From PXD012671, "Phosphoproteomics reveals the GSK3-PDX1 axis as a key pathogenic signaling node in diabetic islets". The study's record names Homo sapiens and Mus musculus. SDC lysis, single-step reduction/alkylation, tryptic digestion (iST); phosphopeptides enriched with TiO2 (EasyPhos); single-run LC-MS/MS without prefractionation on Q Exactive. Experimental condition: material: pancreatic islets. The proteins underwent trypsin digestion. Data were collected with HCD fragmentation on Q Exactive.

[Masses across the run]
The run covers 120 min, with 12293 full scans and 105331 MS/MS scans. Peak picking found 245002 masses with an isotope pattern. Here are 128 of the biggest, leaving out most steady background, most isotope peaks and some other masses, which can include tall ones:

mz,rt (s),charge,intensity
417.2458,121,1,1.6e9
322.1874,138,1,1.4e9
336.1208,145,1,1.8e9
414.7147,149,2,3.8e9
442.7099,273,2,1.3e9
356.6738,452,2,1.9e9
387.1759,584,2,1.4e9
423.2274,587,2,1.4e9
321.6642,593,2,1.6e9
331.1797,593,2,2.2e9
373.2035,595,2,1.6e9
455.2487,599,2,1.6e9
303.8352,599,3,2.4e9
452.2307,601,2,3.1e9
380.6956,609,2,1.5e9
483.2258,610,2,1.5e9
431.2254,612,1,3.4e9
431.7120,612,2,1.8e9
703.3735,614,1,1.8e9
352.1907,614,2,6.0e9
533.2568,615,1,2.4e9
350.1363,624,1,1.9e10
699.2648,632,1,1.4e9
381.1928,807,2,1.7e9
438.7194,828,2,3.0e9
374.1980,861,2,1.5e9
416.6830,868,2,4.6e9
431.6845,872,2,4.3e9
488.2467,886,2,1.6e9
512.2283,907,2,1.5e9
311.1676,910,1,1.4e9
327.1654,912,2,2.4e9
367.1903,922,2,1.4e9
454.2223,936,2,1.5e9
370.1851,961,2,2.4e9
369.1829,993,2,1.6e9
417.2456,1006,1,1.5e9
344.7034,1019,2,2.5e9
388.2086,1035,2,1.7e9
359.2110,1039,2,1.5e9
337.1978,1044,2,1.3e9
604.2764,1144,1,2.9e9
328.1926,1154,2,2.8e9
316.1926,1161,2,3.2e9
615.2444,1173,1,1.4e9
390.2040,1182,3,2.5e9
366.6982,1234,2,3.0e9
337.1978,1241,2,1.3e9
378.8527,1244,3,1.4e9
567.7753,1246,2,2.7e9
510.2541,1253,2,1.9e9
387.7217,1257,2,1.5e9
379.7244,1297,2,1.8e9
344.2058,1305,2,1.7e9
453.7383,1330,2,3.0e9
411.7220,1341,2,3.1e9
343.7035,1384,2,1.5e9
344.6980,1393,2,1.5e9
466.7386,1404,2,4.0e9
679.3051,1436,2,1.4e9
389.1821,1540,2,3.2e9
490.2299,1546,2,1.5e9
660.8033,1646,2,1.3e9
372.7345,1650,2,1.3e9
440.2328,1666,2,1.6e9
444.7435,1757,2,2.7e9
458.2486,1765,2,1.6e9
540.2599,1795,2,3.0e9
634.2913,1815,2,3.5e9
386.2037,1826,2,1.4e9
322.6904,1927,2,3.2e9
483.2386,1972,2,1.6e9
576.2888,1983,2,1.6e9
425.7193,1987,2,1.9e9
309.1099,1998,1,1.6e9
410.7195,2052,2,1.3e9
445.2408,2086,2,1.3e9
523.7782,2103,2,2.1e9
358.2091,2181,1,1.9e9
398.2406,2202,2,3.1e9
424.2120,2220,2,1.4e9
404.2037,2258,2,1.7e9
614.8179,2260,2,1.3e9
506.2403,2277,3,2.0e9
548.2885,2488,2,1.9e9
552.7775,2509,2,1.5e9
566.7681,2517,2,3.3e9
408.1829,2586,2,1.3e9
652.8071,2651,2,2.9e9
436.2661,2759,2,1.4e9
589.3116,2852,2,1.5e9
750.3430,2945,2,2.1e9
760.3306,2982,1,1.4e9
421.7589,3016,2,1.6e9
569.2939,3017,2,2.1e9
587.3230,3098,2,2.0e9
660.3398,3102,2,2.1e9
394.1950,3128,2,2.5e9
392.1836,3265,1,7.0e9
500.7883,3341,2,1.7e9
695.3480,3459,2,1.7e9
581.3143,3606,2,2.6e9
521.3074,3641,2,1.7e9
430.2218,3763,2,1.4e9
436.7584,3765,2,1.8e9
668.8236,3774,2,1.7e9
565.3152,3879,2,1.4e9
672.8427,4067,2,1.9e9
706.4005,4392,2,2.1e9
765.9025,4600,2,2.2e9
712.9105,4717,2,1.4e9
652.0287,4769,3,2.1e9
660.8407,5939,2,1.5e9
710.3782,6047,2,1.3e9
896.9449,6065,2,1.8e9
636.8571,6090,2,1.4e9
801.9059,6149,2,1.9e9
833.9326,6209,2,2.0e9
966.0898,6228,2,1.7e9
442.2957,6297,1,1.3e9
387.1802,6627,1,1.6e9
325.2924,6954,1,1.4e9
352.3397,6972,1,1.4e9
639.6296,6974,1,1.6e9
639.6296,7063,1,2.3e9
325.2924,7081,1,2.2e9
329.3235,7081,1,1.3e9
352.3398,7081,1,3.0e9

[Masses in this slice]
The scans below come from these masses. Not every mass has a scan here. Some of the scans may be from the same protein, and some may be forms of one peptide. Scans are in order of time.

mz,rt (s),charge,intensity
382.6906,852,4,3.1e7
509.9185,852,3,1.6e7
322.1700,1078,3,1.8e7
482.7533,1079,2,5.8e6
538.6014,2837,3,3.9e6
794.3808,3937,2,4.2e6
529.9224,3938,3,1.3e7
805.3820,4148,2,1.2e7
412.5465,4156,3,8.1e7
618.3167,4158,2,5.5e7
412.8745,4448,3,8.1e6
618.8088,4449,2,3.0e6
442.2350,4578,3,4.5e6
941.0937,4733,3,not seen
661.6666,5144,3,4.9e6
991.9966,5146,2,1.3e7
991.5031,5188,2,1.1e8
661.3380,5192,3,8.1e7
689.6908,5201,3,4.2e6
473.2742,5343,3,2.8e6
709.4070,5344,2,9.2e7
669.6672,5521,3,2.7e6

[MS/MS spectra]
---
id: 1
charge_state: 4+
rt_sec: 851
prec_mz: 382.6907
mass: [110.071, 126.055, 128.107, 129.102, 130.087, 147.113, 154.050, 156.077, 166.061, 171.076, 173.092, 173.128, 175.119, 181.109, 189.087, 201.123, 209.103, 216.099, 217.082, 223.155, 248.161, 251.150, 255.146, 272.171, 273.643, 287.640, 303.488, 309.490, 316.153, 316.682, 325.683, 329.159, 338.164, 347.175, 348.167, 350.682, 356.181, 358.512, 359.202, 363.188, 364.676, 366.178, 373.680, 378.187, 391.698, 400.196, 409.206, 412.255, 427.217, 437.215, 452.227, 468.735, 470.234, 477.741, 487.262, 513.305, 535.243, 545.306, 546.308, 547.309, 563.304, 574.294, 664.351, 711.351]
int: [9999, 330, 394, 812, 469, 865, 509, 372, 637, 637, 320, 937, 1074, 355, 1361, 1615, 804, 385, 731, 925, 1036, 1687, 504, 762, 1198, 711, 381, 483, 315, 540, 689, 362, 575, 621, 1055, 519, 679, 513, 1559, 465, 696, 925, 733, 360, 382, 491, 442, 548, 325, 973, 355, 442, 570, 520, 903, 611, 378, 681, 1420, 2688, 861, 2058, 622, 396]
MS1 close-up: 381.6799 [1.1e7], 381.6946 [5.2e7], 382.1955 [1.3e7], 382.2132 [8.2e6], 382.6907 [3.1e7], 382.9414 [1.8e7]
Annotated peaks:
175.119	y1
272.171	y2
359.202	y3
487.262	y4
574.294	y5
711.351	y6
356.181	y6^2
391.698	y7^2
427.217	y8^2
477.741	y9^2
251.150	b2
366.178	b3
437.215	b4
287.640	b5^2
338.164	b6^2
373.680	b7^2
409.206	b8^2
255.146	y2-17
470.234	y4-17
347.175	y6-18^2
468.735	y9-18^2
348.167	b3-18
329.159	b6-18^2
364.676	b7-18^2
400.196	b8-18^2
223.155	a2
378.187	parent-18^4
173.092	int(TA)
181.109	int(AH-28)
209.103	int(AH)
216.099	int(SQ)
110.071	imm. H
Ranking: {"HLDAHTAAHSQSPR": "99%"}
Protein: Isoform 8 of SUN domain-containing protein 1 (SUN1, O94901-9)

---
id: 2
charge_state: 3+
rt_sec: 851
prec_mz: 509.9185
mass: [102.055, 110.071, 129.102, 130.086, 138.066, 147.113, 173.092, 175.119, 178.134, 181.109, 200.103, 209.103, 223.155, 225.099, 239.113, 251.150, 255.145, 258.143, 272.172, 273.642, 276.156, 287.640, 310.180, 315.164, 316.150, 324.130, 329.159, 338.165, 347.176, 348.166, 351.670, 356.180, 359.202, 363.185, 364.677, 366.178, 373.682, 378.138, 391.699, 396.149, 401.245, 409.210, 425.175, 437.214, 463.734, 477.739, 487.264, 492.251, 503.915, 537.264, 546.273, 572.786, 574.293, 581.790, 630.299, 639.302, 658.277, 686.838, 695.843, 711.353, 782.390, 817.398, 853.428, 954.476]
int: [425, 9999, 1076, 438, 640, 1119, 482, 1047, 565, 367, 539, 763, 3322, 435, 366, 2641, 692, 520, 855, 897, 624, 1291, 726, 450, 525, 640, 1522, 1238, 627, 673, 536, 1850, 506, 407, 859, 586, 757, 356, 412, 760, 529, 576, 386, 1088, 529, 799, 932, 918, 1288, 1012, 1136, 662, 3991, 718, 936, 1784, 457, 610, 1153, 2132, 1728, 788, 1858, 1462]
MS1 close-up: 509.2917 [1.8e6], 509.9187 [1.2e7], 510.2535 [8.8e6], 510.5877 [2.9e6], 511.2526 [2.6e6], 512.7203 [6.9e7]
Same neutral mass as scan 1, in a different charge state and at about the same time. The peaks in common include that scan's y1, y2, y3, y4, y5, y6, y6^2 and y7^2.
Annotated peaks:
175.119	y1
272.172	y2
359.202	y3
487.264	y4
574.293	y5
711.353	y6
356.180	y6^2
782.390	y7
391.699	y7^2
853.428	y8
954.476	y9
546.273	y10^2
581.790	y11^2
639.302	y12^2
695.843	y13^2
251.150	b2
366.178	b3
437.214	b4
287.640	b5^2
338.165	b6^2
373.682	b7^2
817.398	b8
255.145	y2-17
347.176	y6-18^2
537.264	y10-18^2
572.786	y11-18^2
630.299	y12-18^2
686.838	y13-18^2
348.166	b3-18
329.159	b6-18^2
364.677	b7-18^2
223.155	a2
503.915	parent-18^3
173.092	int(TA)
181.109	int(AH-28)
209.103	int(AH)
225.099	int(HS)
239.113	int(HT)
324.130	int(DAH)
425.175	int(DAHT)
110.071	imm. H
Ranking: {"HLDAHTAAHSQSPR": "99%"}
Protein: Isoform 8 of SUN domain-containing protein 1 (SUN1, O94901-9)

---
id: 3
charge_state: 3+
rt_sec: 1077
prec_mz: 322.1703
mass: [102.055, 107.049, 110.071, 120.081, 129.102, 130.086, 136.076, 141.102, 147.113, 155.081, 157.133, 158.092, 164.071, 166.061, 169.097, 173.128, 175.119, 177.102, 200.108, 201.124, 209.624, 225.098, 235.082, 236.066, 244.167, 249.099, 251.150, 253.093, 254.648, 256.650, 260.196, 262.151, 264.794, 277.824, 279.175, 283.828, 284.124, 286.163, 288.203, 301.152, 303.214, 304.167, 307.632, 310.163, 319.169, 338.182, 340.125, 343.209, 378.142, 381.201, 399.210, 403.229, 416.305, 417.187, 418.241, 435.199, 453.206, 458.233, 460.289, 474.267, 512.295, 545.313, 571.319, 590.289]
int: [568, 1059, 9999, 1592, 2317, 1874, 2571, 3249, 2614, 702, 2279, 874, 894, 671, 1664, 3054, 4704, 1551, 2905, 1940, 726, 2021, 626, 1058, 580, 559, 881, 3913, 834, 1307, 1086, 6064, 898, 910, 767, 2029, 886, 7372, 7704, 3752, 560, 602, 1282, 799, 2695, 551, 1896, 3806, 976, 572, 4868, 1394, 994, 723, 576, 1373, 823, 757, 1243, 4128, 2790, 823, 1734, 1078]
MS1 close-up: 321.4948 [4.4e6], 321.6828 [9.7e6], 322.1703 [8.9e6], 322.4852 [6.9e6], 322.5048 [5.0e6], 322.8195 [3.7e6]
Annotated peaks:
175.119	y1
262.151	y2
399.210	y3
200.108	y3^2
512.295	y4
256.650	y4^2
283.828	y7^3
253.093	b2
340.125	b3
453.206	b4
158.092	y1-17
381.201	y3-18
235.082	b2-18
435.199	b4-18
225.098	a2
338.182	int(HSI)
110.071	imm. H
Ranking: {"DHSILHSR": "99%"}
Protein: ADP-dependent glucokinase (ADPGK, Q9BRR6)

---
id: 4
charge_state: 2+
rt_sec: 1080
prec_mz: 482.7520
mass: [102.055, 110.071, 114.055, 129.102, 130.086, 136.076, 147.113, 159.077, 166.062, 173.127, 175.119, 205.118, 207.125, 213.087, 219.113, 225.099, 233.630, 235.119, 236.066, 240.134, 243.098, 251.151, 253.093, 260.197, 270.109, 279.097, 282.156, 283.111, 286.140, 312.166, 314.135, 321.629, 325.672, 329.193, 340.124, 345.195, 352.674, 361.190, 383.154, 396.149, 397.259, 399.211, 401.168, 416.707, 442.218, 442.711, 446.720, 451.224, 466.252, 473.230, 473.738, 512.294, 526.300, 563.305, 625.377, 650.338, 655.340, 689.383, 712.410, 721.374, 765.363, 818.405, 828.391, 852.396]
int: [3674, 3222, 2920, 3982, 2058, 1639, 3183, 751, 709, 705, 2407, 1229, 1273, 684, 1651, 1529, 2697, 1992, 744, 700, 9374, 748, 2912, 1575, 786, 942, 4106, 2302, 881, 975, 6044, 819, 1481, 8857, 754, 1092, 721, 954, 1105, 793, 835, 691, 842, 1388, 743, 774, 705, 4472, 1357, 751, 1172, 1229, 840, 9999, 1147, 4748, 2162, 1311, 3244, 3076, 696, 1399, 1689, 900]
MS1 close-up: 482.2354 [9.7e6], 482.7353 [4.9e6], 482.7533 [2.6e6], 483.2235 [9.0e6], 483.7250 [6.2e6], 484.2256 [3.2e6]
The same neutral mass as scan 3, at another charge and at about the same time. The peaks in common include scan 3's b2, b3, y1, y3 and y4.
Annotated peaks:
175.119	y1
399.211	y3
512.294	y4
625.377	y5
712.410	y6
253.093	b2
340.124	b3
225.099	a2
110.071	imm. H
Ranking: {"DHSILHSR": "90%"}
Protein: ADP-dependent glucokinase (ADPGK, Q9BRR6)
Looks chimeric with: M[+15.9949]YEEHLK, 2+, precursor 483.22. Ions: y1 147.113, y2 260.197, y3 397.259, y4 526.300, y5 655.340, y6 818.405

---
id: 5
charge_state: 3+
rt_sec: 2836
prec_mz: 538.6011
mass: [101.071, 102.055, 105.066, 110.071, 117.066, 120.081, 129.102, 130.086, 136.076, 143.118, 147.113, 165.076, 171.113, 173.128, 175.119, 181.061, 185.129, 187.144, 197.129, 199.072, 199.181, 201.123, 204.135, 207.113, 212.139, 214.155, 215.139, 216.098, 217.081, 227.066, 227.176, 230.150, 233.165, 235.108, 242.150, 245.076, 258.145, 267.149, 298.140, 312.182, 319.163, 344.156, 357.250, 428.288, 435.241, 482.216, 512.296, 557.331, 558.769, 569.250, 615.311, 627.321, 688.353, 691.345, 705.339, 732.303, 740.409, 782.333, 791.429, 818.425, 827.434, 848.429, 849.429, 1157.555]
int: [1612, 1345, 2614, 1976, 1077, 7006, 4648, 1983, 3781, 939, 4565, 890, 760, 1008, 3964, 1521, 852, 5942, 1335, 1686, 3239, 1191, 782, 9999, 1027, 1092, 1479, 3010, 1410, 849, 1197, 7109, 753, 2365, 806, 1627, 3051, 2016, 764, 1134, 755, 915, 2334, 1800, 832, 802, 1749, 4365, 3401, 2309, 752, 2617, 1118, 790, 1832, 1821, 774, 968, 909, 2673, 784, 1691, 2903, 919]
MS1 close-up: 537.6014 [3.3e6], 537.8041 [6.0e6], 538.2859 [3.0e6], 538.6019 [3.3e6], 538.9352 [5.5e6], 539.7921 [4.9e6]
Annotated peaks:
175.119	y1
312.182	y2
512.296	y4
627.321	y5
740.409	y6
827.434	y7
1157.555	y10
216.098	b2
344.156	b3
691.345	y12-17^2
199.072	b2-17
101.071	imm. Q
102.055	imm. E
110.071	imm. H
Ranking: {"SQQLSENSLDSLHR": "99%"}
Protein: DENN domain-containing protein 2B (DENND2B, P78524)

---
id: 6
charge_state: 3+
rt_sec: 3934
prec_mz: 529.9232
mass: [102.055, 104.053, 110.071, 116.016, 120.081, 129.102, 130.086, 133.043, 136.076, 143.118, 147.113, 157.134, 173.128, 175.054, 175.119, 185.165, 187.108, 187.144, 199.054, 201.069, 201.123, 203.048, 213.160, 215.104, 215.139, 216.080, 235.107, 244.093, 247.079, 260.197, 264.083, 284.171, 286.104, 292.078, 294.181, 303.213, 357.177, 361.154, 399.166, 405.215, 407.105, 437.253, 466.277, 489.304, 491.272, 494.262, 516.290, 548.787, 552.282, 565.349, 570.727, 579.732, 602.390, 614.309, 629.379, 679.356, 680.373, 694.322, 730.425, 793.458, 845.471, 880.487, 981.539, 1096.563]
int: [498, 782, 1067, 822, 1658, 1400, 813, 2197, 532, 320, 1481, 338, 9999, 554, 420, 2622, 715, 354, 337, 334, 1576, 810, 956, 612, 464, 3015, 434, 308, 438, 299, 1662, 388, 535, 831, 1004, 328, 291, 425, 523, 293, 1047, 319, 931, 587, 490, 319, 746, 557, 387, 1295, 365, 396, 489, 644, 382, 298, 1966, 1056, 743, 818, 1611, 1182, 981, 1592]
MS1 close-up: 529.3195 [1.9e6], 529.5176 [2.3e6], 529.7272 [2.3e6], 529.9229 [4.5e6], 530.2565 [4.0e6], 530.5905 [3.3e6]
Annotated peaks:
147.113	y1
303.213	y2
466.277	y3
565.349	y4
680.373	y5
793.458	y6
880.487	y7
981.539	y8
491.272	y8^2
1096.563	y9
548.787	y9^2
614.309	y10^2
694.322	y11^2
201.123	b2
361.154	b3
129.102	y1-18
130.086	y1-17
173.128	a2
187.108	int(DV-28)
215.104	int(DV)
264.083	int(C[+57.0215]M-28)
292.078	int(C[+57.0215]M)
407.105	int(C[+57.0215]MD)
104.053	imm. M
133.043	imm. C(cam)
136.076	imm. Y
Ranking: {"SLC[+57.0215]MDTSLDVYRK": "99%"}
Protein: Dehydrogenase/reductase SDR family member 7 (DHRS7, Q9Y394)

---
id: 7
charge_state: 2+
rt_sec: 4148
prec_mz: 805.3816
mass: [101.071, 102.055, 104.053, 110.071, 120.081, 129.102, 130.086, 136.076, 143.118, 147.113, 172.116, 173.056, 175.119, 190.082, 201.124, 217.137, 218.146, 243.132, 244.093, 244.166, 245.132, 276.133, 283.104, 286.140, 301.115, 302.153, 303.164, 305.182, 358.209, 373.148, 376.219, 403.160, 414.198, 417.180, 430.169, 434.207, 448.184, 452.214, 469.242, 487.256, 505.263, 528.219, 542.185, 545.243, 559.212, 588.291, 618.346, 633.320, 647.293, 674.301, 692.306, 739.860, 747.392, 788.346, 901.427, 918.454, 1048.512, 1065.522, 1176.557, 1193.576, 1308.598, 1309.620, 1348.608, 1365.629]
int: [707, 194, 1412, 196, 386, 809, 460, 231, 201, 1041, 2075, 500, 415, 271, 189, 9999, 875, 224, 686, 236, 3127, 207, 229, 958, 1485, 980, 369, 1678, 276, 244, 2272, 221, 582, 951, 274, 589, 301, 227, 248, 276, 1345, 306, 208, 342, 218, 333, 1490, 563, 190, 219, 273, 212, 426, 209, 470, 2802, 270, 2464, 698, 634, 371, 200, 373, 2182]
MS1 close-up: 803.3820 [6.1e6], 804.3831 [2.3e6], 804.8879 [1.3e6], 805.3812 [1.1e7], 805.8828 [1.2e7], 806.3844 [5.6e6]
Annotated peaks:
147.113	y1
305.182	y3
376.219	y4
505.263	y5
618.346	y6
747.392	y7
918.454	y9
1065.522	y10
1193.576	y11
1308.598	y12
1365.629	y13
739.860	y14^2
245.132	b2
302.153	b3
417.180	b4
545.243	b5
692.306	b6
129.102	y1-18
130.086	y1-17
201.124	y2-17
358.209	y4-18
487.256	y5-18
901.427	y9-17
1176.557	y11-17
588.291	y11-18^2
1348.608	y13-17
674.301	b6-18
788.346	b7-18
217.137	a2
173.056	int(GD)
243.132	int(EL)
244.093	int(DQ)
276.133	int(QF)
286.140	int(LGD)
301.115	int(GDQ)
414.198	int(LGDQ)
448.184	int(GDQF)
101.071	imm. Q
102.055	imm. E
104.053	imm. M
120.081	imm. F
Ranking: {"MLGDQFNGELEASAK": "99%"}
Protein: Bcl-2-like protein 15 (BCL2L15, Q5TBC7)

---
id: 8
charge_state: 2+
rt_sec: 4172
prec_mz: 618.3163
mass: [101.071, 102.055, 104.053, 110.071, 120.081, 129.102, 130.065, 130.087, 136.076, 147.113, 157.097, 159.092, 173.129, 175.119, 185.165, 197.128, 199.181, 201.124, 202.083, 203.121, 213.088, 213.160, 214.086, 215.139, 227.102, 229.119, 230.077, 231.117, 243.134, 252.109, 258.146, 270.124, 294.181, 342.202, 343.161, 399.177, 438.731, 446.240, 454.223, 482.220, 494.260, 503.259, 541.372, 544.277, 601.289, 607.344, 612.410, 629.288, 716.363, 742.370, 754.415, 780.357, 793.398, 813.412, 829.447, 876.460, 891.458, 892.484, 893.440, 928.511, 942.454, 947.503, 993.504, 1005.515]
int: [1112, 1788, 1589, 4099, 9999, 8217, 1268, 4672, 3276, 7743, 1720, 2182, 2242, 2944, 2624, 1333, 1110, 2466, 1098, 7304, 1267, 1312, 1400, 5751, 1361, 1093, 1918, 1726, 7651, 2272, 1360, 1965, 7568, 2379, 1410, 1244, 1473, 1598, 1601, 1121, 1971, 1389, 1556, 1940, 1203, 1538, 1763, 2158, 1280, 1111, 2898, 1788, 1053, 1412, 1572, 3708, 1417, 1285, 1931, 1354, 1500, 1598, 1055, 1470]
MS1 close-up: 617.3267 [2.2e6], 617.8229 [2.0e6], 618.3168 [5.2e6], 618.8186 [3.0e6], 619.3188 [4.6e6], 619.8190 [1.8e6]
Annotated peaks:
147.113	y1
294.181	y2
494.260	y4
607.344	y5
754.415	y6
891.458	y7
446.240	y7^2
1005.515	y8
503.259	y8^2
231.117	b2
482.220	b4
629.288	b5
742.370	b6
813.412	b7
942.454	b8
129.102	y1-18
130.087	y1-17
544.277	y9-17^2
203.121	a2
454.223	a4
601.289	a5
252.109	int(NH)
399.177	int(NHF)
102.055	imm. E
104.053	imm. M
110.071	imm. H
120.081	imm. F
Ranking: {"MVNHFIAEFK": "99%"}
Protein: Heat shock cognate 71 kDa protein (HSPA8, P11142)

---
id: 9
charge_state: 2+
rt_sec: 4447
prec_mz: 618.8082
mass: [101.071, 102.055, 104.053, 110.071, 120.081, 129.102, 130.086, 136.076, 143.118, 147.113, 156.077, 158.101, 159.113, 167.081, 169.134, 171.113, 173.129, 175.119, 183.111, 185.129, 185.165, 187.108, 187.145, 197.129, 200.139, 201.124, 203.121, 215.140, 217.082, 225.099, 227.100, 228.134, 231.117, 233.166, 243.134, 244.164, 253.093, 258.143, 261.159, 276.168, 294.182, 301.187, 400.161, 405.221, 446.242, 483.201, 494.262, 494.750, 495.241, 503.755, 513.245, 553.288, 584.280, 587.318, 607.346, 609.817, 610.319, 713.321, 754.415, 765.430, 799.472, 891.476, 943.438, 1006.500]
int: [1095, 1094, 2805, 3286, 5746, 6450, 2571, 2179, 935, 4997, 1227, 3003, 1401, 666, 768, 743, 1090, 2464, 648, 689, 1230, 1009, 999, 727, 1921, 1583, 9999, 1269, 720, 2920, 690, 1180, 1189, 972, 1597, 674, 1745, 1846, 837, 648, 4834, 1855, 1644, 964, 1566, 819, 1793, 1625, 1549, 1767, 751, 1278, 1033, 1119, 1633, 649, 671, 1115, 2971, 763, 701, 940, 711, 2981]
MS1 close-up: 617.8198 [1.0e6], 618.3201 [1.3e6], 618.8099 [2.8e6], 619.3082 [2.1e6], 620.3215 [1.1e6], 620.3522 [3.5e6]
Against scan 8, this peptide measures about 0.98 Da heavier. Shared peaks include that scan's b2, y1, y2, y4, y5, y6, y7 and y7^2. Shifted by that mass, divided by the ion's charge: scan 8's b4 to 483.201, b8 to 943.438, y8 to 1006.500, y8^2 to 503.755.
Annotated peaks:
147.113	y1
294.182	y2
494.262	y4
607.346	y5
754.415	y6
891.476	y7
446.242	y7^2
1006.500	y8
503.755	y8^2
553.288	y9^2
231.117	b2
483.201	b4
943.438	b8
129.102	y1-18
130.086	y1-17
494.750	y8-18^2
495.241	y8-17^2
203.121	a2
185.129	int(IA)
225.099	int(N[+0.9840]H-28)
233.166	int(FI-28)
253.093	int(N[+0.9840]H)
261.159	int(FI)
400.161	int(N[+0.9840]HF)
513.245	int(N[+0.9840]HFI)
102.055	imm. E
104.053	imm. M
110.071	imm. H
120.081	imm. F
Ranking: {"MVN[+0.9840]HFIAEFK": "99%"}
Protein: Heat shock cognate 71 kDa protein (HSPA8, P11142)

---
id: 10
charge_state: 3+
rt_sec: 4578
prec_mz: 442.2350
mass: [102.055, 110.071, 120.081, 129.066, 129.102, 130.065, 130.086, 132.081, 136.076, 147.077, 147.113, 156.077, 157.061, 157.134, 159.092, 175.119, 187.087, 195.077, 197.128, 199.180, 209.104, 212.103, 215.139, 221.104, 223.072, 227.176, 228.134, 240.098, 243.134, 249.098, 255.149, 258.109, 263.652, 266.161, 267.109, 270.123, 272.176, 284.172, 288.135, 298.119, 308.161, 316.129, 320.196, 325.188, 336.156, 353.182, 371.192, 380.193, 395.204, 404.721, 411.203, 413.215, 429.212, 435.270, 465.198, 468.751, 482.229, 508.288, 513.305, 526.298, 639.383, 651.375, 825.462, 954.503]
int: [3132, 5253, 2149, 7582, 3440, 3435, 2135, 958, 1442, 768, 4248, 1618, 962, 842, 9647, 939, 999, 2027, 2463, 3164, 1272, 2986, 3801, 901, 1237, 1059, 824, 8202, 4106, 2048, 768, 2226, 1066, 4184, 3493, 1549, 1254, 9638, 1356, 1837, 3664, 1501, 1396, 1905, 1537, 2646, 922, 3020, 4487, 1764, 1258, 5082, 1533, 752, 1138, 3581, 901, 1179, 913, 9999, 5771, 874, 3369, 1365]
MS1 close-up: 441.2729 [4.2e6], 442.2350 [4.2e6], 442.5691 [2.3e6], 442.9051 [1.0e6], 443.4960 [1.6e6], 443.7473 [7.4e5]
Annotated peaks:
147.113	y1
284.172	y2
413.215	y3
526.298	y4
263.652	y4^2
639.383	y5
320.196	y5^2
825.462	y6
954.503	y7
258.109	b2
371.192	b3
129.102	y1-18
130.086	y1-17
266.161	y2-18
395.204	y3-18
508.288	y4-18
404.721	y6-17^2
468.751	y7-18^2
240.098	b2-18
353.182	b3-18
482.229	b4-18
102.055	a1
199.180	int(LI-28)
215.139	int(IE-28)
227.176	int(LI)
243.134	int(IE)
249.098	int(EH-18)
267.109	int(EH)
288.135	int(EW-28)
298.119	int(EW-18)
316.129	int(EW)
380.193	int(IEH)
411.203	int(IEW-18)
429.212	int(IEW)
110.071	imm. H
159.092	imm. W
Ranking: {"EQIEWLIEHK": "99%"}
Protein: Cullin-5 (CUL5, Q93034)

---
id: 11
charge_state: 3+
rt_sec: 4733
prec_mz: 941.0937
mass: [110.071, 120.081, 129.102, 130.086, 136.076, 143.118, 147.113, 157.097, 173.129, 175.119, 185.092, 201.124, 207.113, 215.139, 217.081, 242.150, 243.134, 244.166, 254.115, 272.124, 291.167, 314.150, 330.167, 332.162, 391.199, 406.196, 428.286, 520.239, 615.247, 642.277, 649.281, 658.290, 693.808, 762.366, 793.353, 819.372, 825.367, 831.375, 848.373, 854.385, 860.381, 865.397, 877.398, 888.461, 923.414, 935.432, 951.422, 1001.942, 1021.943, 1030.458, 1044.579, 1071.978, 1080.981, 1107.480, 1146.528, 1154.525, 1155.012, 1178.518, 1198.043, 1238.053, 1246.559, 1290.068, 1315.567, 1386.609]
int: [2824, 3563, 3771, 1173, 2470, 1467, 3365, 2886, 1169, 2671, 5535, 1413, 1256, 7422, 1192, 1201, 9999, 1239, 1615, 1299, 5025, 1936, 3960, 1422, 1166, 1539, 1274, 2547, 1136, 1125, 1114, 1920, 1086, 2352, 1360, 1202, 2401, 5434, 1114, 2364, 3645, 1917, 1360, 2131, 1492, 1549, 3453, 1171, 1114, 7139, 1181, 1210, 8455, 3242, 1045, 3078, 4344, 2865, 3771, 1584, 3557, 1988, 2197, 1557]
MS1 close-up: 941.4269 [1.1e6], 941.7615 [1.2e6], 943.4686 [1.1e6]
Annotated peaks:
147.113	y1
291.167	y3
406.196	y4
520.239	y5
649.281	y6
877.398	y8
1107.480	y10
1178.518	y11
1315.567	y12
658.290	y12^2
1386.609	y13
693.808	y13^2
865.397	y16^2
951.422	y18^2
1001.942	y19^2
1080.981	y21^2
1154.525	y22^2
1198.043	y23^2
1246.559	y24^2
831.375	y24^3
1290.068	y25^2
860.381	y25^3
243.134	b2
330.167	b3
762.366	b7
1030.458	b20^2
129.102	y1-18
130.086	y1-17
1021.943	y20-17^2
1071.978	y21-18^2
1238.053	y24-17^2
215.139	a2
157.097	int(SP-28)
185.092	int(SP)
217.081	int(ES)
254.115	int(SPS-18)
272.124	int(SPS)
314.150	int(PSF-18)
332.162	int(PSF)
110.071	imm. H
120.081	imm. F
Ranking: {"LESPSFTGTGDTEIAHATEDLENN[+0.9840]GSK": "98%"}
Protein: RNA cytosine C(5)-methyltransferase NSUN2 (NSUN2, Q08J23)

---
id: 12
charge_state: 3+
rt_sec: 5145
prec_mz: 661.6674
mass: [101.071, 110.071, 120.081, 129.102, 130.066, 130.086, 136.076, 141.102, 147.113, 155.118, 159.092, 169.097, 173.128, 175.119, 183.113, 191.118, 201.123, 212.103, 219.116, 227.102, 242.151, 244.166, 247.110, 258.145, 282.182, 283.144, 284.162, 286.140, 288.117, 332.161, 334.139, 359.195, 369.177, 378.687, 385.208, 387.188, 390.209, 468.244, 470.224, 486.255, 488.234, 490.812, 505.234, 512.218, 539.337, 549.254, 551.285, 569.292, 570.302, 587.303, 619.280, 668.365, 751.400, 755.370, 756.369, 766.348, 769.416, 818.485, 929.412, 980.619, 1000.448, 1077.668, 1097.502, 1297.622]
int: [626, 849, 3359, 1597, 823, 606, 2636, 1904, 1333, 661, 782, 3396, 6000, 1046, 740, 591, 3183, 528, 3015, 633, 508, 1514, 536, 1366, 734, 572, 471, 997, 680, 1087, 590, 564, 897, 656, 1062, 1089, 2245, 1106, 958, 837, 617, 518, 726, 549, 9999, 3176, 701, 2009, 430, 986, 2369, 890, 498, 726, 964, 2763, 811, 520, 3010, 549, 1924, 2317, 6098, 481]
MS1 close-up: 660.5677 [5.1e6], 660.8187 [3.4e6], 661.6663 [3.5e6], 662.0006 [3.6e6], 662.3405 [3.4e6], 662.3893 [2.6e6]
Annotated peaks:
175.119	y1
390.209	y3
505.234	y4
619.280	y5
766.348	y6
929.412	y7
1000.448	y8
1097.502	y9
549.254	y9^2
1297.622	y11
201.123	b2
488.234	b5
587.303	b6
183.113	b2-18
284.162	b3-18
470.224	b5-18
569.292	b6-18
668.365	b7-18
769.416	b8-18
173.128	a2
141.102	int(PA-28)
169.097	int(PA)
286.140	int(N[+0.9840]AV)
288.117	int(TN[+0.9840]A)
332.161	int(PAY)
385.208	int(N[+0.9840]AVV)
387.188	int(VTN[+0.9840]A)
101.071	imm. Q
120.081	imm. F
136.076	imm. Y
Ranking: {"TVTN[+0.9840]AVVTVPAYFNDSQR": "95%"}
Protein: Heat shock cognate 71 kDa protein (HSPA8, P11142)

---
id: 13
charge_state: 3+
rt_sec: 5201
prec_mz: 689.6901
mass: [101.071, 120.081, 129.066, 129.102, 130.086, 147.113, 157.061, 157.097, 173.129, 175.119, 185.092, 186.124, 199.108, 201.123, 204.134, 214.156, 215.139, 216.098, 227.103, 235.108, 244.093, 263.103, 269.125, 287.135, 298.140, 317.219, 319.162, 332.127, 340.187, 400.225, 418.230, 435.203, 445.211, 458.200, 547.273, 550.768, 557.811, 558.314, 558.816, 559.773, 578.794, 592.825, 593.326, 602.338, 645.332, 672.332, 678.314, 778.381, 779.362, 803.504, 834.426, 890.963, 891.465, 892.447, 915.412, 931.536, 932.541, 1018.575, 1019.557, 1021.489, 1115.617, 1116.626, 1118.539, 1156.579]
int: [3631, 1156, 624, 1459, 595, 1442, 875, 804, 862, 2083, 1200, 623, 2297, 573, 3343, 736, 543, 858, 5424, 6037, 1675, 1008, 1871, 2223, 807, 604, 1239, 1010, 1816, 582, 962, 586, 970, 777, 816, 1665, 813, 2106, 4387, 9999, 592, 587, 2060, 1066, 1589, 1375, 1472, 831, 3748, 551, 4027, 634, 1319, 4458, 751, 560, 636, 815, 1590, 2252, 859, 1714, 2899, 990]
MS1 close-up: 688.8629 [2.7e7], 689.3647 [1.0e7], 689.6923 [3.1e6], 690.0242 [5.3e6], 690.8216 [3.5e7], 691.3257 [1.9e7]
Annotated peaks:
147.113	y1
435.203	y4
778.381	y7
891.465	y8
1156.579	y10
578.794	y10^2
834.426	y15^2
890.963	y16^2
287.135	b3
129.102	y1-18
130.086	y1-17
201.123	y2-17
269.125	b3-18
101.071	imm. Q
Ranking: {"ASQLPAETLHQITELC[+57.0215]GAK": "90%"}
Protein: RalBP1-associated Eps domain-containing protein 2 (REPS2, Q8NFH8)

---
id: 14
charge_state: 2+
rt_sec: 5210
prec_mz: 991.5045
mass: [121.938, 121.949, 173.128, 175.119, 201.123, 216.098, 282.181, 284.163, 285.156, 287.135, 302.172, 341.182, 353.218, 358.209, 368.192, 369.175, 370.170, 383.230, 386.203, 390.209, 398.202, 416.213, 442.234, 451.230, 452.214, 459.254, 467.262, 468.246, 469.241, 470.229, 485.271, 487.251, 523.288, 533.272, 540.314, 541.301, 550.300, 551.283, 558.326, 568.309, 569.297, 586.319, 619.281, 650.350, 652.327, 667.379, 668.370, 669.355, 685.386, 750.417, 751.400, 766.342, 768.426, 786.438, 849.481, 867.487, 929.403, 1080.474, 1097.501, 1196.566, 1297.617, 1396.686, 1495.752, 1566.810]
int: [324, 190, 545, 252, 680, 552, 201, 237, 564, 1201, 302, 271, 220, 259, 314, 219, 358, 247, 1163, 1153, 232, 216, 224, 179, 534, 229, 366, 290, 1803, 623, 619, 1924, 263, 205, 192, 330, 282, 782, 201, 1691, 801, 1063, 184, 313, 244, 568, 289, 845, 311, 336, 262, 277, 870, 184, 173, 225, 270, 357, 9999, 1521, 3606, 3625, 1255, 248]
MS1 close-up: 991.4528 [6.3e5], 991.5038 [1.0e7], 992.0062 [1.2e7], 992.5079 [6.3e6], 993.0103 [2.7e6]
Compared with scan 12, the neutral mass is about 0.99 Da lighter. Recurring here: that scan's b2, y1, y3, y5, y6, y7, y9 and y11. Shifted by that mass: scan 12's b5 to 487.251, b6 to 586.319.
Annotated peaks:
175.119	y1
390.209	y3
619.281	y5
766.342	y6
929.403	y7
1097.501	y9
1196.566	y10
1297.617	y11
1396.686	y12
1495.752	y13
201.123	b2
302.172	b3
416.213	b4
487.251	b5
586.319	b6
685.386	b7
786.438	b8
1080.474	y9-17
284.163	b3-18
398.202	b4-18
469.241	b5-18
470.229	b5-17
568.309	b6-18
569.297	b6-17
667.379	b7-18
768.426	b8-18
867.487	b9-18
173.128	a2
459.254	a5
558.326	a6
216.098	int(TN)
285.156	int(NAV)
287.135	int(TNA)
386.203	int(VTNA)
Ranking: {"TVTNAVVTVPAYFNDSQR": "99%"}
Protein: Heat shock cognate 71 kDa protein (HSPA8, P11142)

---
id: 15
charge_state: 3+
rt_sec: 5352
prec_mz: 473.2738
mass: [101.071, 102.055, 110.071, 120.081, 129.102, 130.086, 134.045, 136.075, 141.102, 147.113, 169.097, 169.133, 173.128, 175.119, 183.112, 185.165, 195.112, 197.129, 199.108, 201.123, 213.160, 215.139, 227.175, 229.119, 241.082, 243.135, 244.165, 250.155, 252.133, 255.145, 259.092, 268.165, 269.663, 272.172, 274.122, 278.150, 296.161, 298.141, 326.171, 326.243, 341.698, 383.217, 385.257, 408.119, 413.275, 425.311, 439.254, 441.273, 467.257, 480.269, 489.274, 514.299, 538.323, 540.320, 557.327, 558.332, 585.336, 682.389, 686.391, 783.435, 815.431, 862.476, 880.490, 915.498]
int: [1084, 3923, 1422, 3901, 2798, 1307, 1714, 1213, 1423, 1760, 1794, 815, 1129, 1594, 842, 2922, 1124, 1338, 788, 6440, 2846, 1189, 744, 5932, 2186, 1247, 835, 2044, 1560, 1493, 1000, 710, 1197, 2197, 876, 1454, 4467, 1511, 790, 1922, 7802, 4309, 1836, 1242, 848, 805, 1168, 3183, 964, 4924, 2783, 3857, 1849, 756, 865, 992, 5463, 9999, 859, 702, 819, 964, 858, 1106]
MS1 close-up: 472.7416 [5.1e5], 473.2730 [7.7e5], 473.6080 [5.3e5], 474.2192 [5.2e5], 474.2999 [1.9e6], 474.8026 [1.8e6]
Annotated peaks:
175.119	y1
272.172	y2
385.257	y3
514.299	y4
585.336	y5
682.389	y6
341.698	y6^2
783.435	y7
880.490	y8
489.274	y9^2
229.119	b2
441.273	b4
538.323	b5
255.145	y2-17
383.217	y7-18^2
862.476	y8-18
480.269	y9-18^2
201.123	a2
413.275	a4
141.102	int(PA-28)
169.097	int(PA)
169.133	int(VP-28)
185.165	int(LV-28)
195.112	int(PP)
197.129	int(VP)
199.108	int(PT)
213.160	int(LV)
215.139	int(EL-28)
243.135	int(EL)
278.150	int(PPT-18)
296.161	int(PPT)
298.141	int(PAE)
439.254	int(ELVP)
102.055	imm. E
Ranking: {"VELVPPTPAEIPR": "99%"}
Protein: ATP synthase F(0) complex subunit g, mitochondrial (ATP5MG, O75964) (or a close relative)

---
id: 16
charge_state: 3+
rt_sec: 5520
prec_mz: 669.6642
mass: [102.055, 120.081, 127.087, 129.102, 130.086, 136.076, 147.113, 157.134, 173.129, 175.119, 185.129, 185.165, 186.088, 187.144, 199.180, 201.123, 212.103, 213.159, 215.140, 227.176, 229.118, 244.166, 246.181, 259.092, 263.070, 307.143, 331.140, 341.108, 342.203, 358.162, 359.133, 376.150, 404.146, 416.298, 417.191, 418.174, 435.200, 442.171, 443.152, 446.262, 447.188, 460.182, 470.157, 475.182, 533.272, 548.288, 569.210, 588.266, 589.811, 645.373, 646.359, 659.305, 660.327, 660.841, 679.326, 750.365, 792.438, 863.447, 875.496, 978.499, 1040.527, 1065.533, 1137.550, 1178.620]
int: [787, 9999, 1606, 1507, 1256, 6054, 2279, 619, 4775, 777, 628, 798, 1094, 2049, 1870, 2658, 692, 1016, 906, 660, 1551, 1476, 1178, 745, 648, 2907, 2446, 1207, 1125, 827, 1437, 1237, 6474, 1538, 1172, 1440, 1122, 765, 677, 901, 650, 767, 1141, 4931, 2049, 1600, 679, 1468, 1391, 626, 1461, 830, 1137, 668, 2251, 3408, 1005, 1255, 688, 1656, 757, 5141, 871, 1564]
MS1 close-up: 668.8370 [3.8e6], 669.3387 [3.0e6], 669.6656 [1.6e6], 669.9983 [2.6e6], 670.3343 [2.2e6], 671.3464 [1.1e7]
Annotated peaks:
147.113	y1
416.298	y3
645.373	y5
792.438	y6
978.499	y8
1065.533	y9
533.272	y9^2
1178.620	y10
589.811	y10^2
646.359	y11^2
359.133	b4
129.102	y1-18
130.086	y1-17
331.140	a4
341.108	int(D[-18.0106]GGE)
342.203	int(EVL)
358.162	int(EEV)
102.055	imm. E
120.081	imm. F
Ranking: {"FD[-18.0106]GGEEVLISGEFNDLRK": "65%", "FDGGEE[-18.0106]VLISGEFNDLRK": "10%", "FDGGE[-18.0106]EVLISGEFNDLRK": "10%"}
The fragments leave the site open.
Protein: 2,4-dienoyl-CoA reductase [(3E)-enoyl-CoA-producing], mitochondrial (DECR1, Q16698)

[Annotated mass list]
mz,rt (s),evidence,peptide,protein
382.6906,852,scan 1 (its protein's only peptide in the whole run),HLDAHTAAHSQSPR,SUN1 (rests on one peptide)
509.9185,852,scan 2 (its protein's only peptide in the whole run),HLDAHTAAHSQSPR,SUN1 (rests on one peptide)
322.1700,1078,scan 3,DHSILHSR,ADPGK
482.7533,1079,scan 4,DHSILHSR,ADPGK
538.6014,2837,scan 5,SQQLSENSLDSLHR,DENND2B
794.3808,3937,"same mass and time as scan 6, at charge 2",SLC[+57.0215]MDTSLDVYRK,DHRS7
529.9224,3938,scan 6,SLC[+57.0215]MDTSLDVYRK,DHRS7
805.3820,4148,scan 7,MLGDQFNGELEASAK,BCL2L15
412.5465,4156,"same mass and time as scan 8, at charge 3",MVNHFIAEFK,HSPA8
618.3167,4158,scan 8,MVNHFIAEFK,HSPA8
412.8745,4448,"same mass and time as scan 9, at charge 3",MVN[+0.9840]HFIAEFK,HSPA8
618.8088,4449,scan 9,MVN[+0.9840]HFIAEFK,HSPA8
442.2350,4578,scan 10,EQIEWLIEHK,CUL5
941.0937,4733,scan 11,LESPSFTGTGDTEIAHATEDLENN[+0.9840]GSK,NSUN2
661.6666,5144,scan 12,TVTN[+0.9840]AVVTVPAYFNDSQR,HSPA8
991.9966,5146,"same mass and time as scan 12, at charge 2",TVTN[+0.9840]AVVTVPAYFNDSQR,HSPA8
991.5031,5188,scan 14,TVTNAVVTVPAYFNDSQR,HSPA8
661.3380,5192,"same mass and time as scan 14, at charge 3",TVTNAVVTVPAYFNDSQR,HSPA8
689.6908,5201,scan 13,ASQLPAETLHQITELC[+57.0215]GAK,REPS2
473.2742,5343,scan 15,VELVPPTPAEIPR,ATP5MG (or a close relative)
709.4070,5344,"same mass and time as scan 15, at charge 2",VELVPPTPAEIPR,ATP5MG (or a close relative)
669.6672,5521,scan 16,FD[-18.0106]GGEEVLISGEFNDLRK (site uncertain),DECR1

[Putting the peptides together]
- Scans 8, 9, 12 and 14: 2 peptides of Heat shock cognate 71 kDa protein (HSPA8, P11142). These scans cover residues 138-155 and 237-246 of its 646 residues.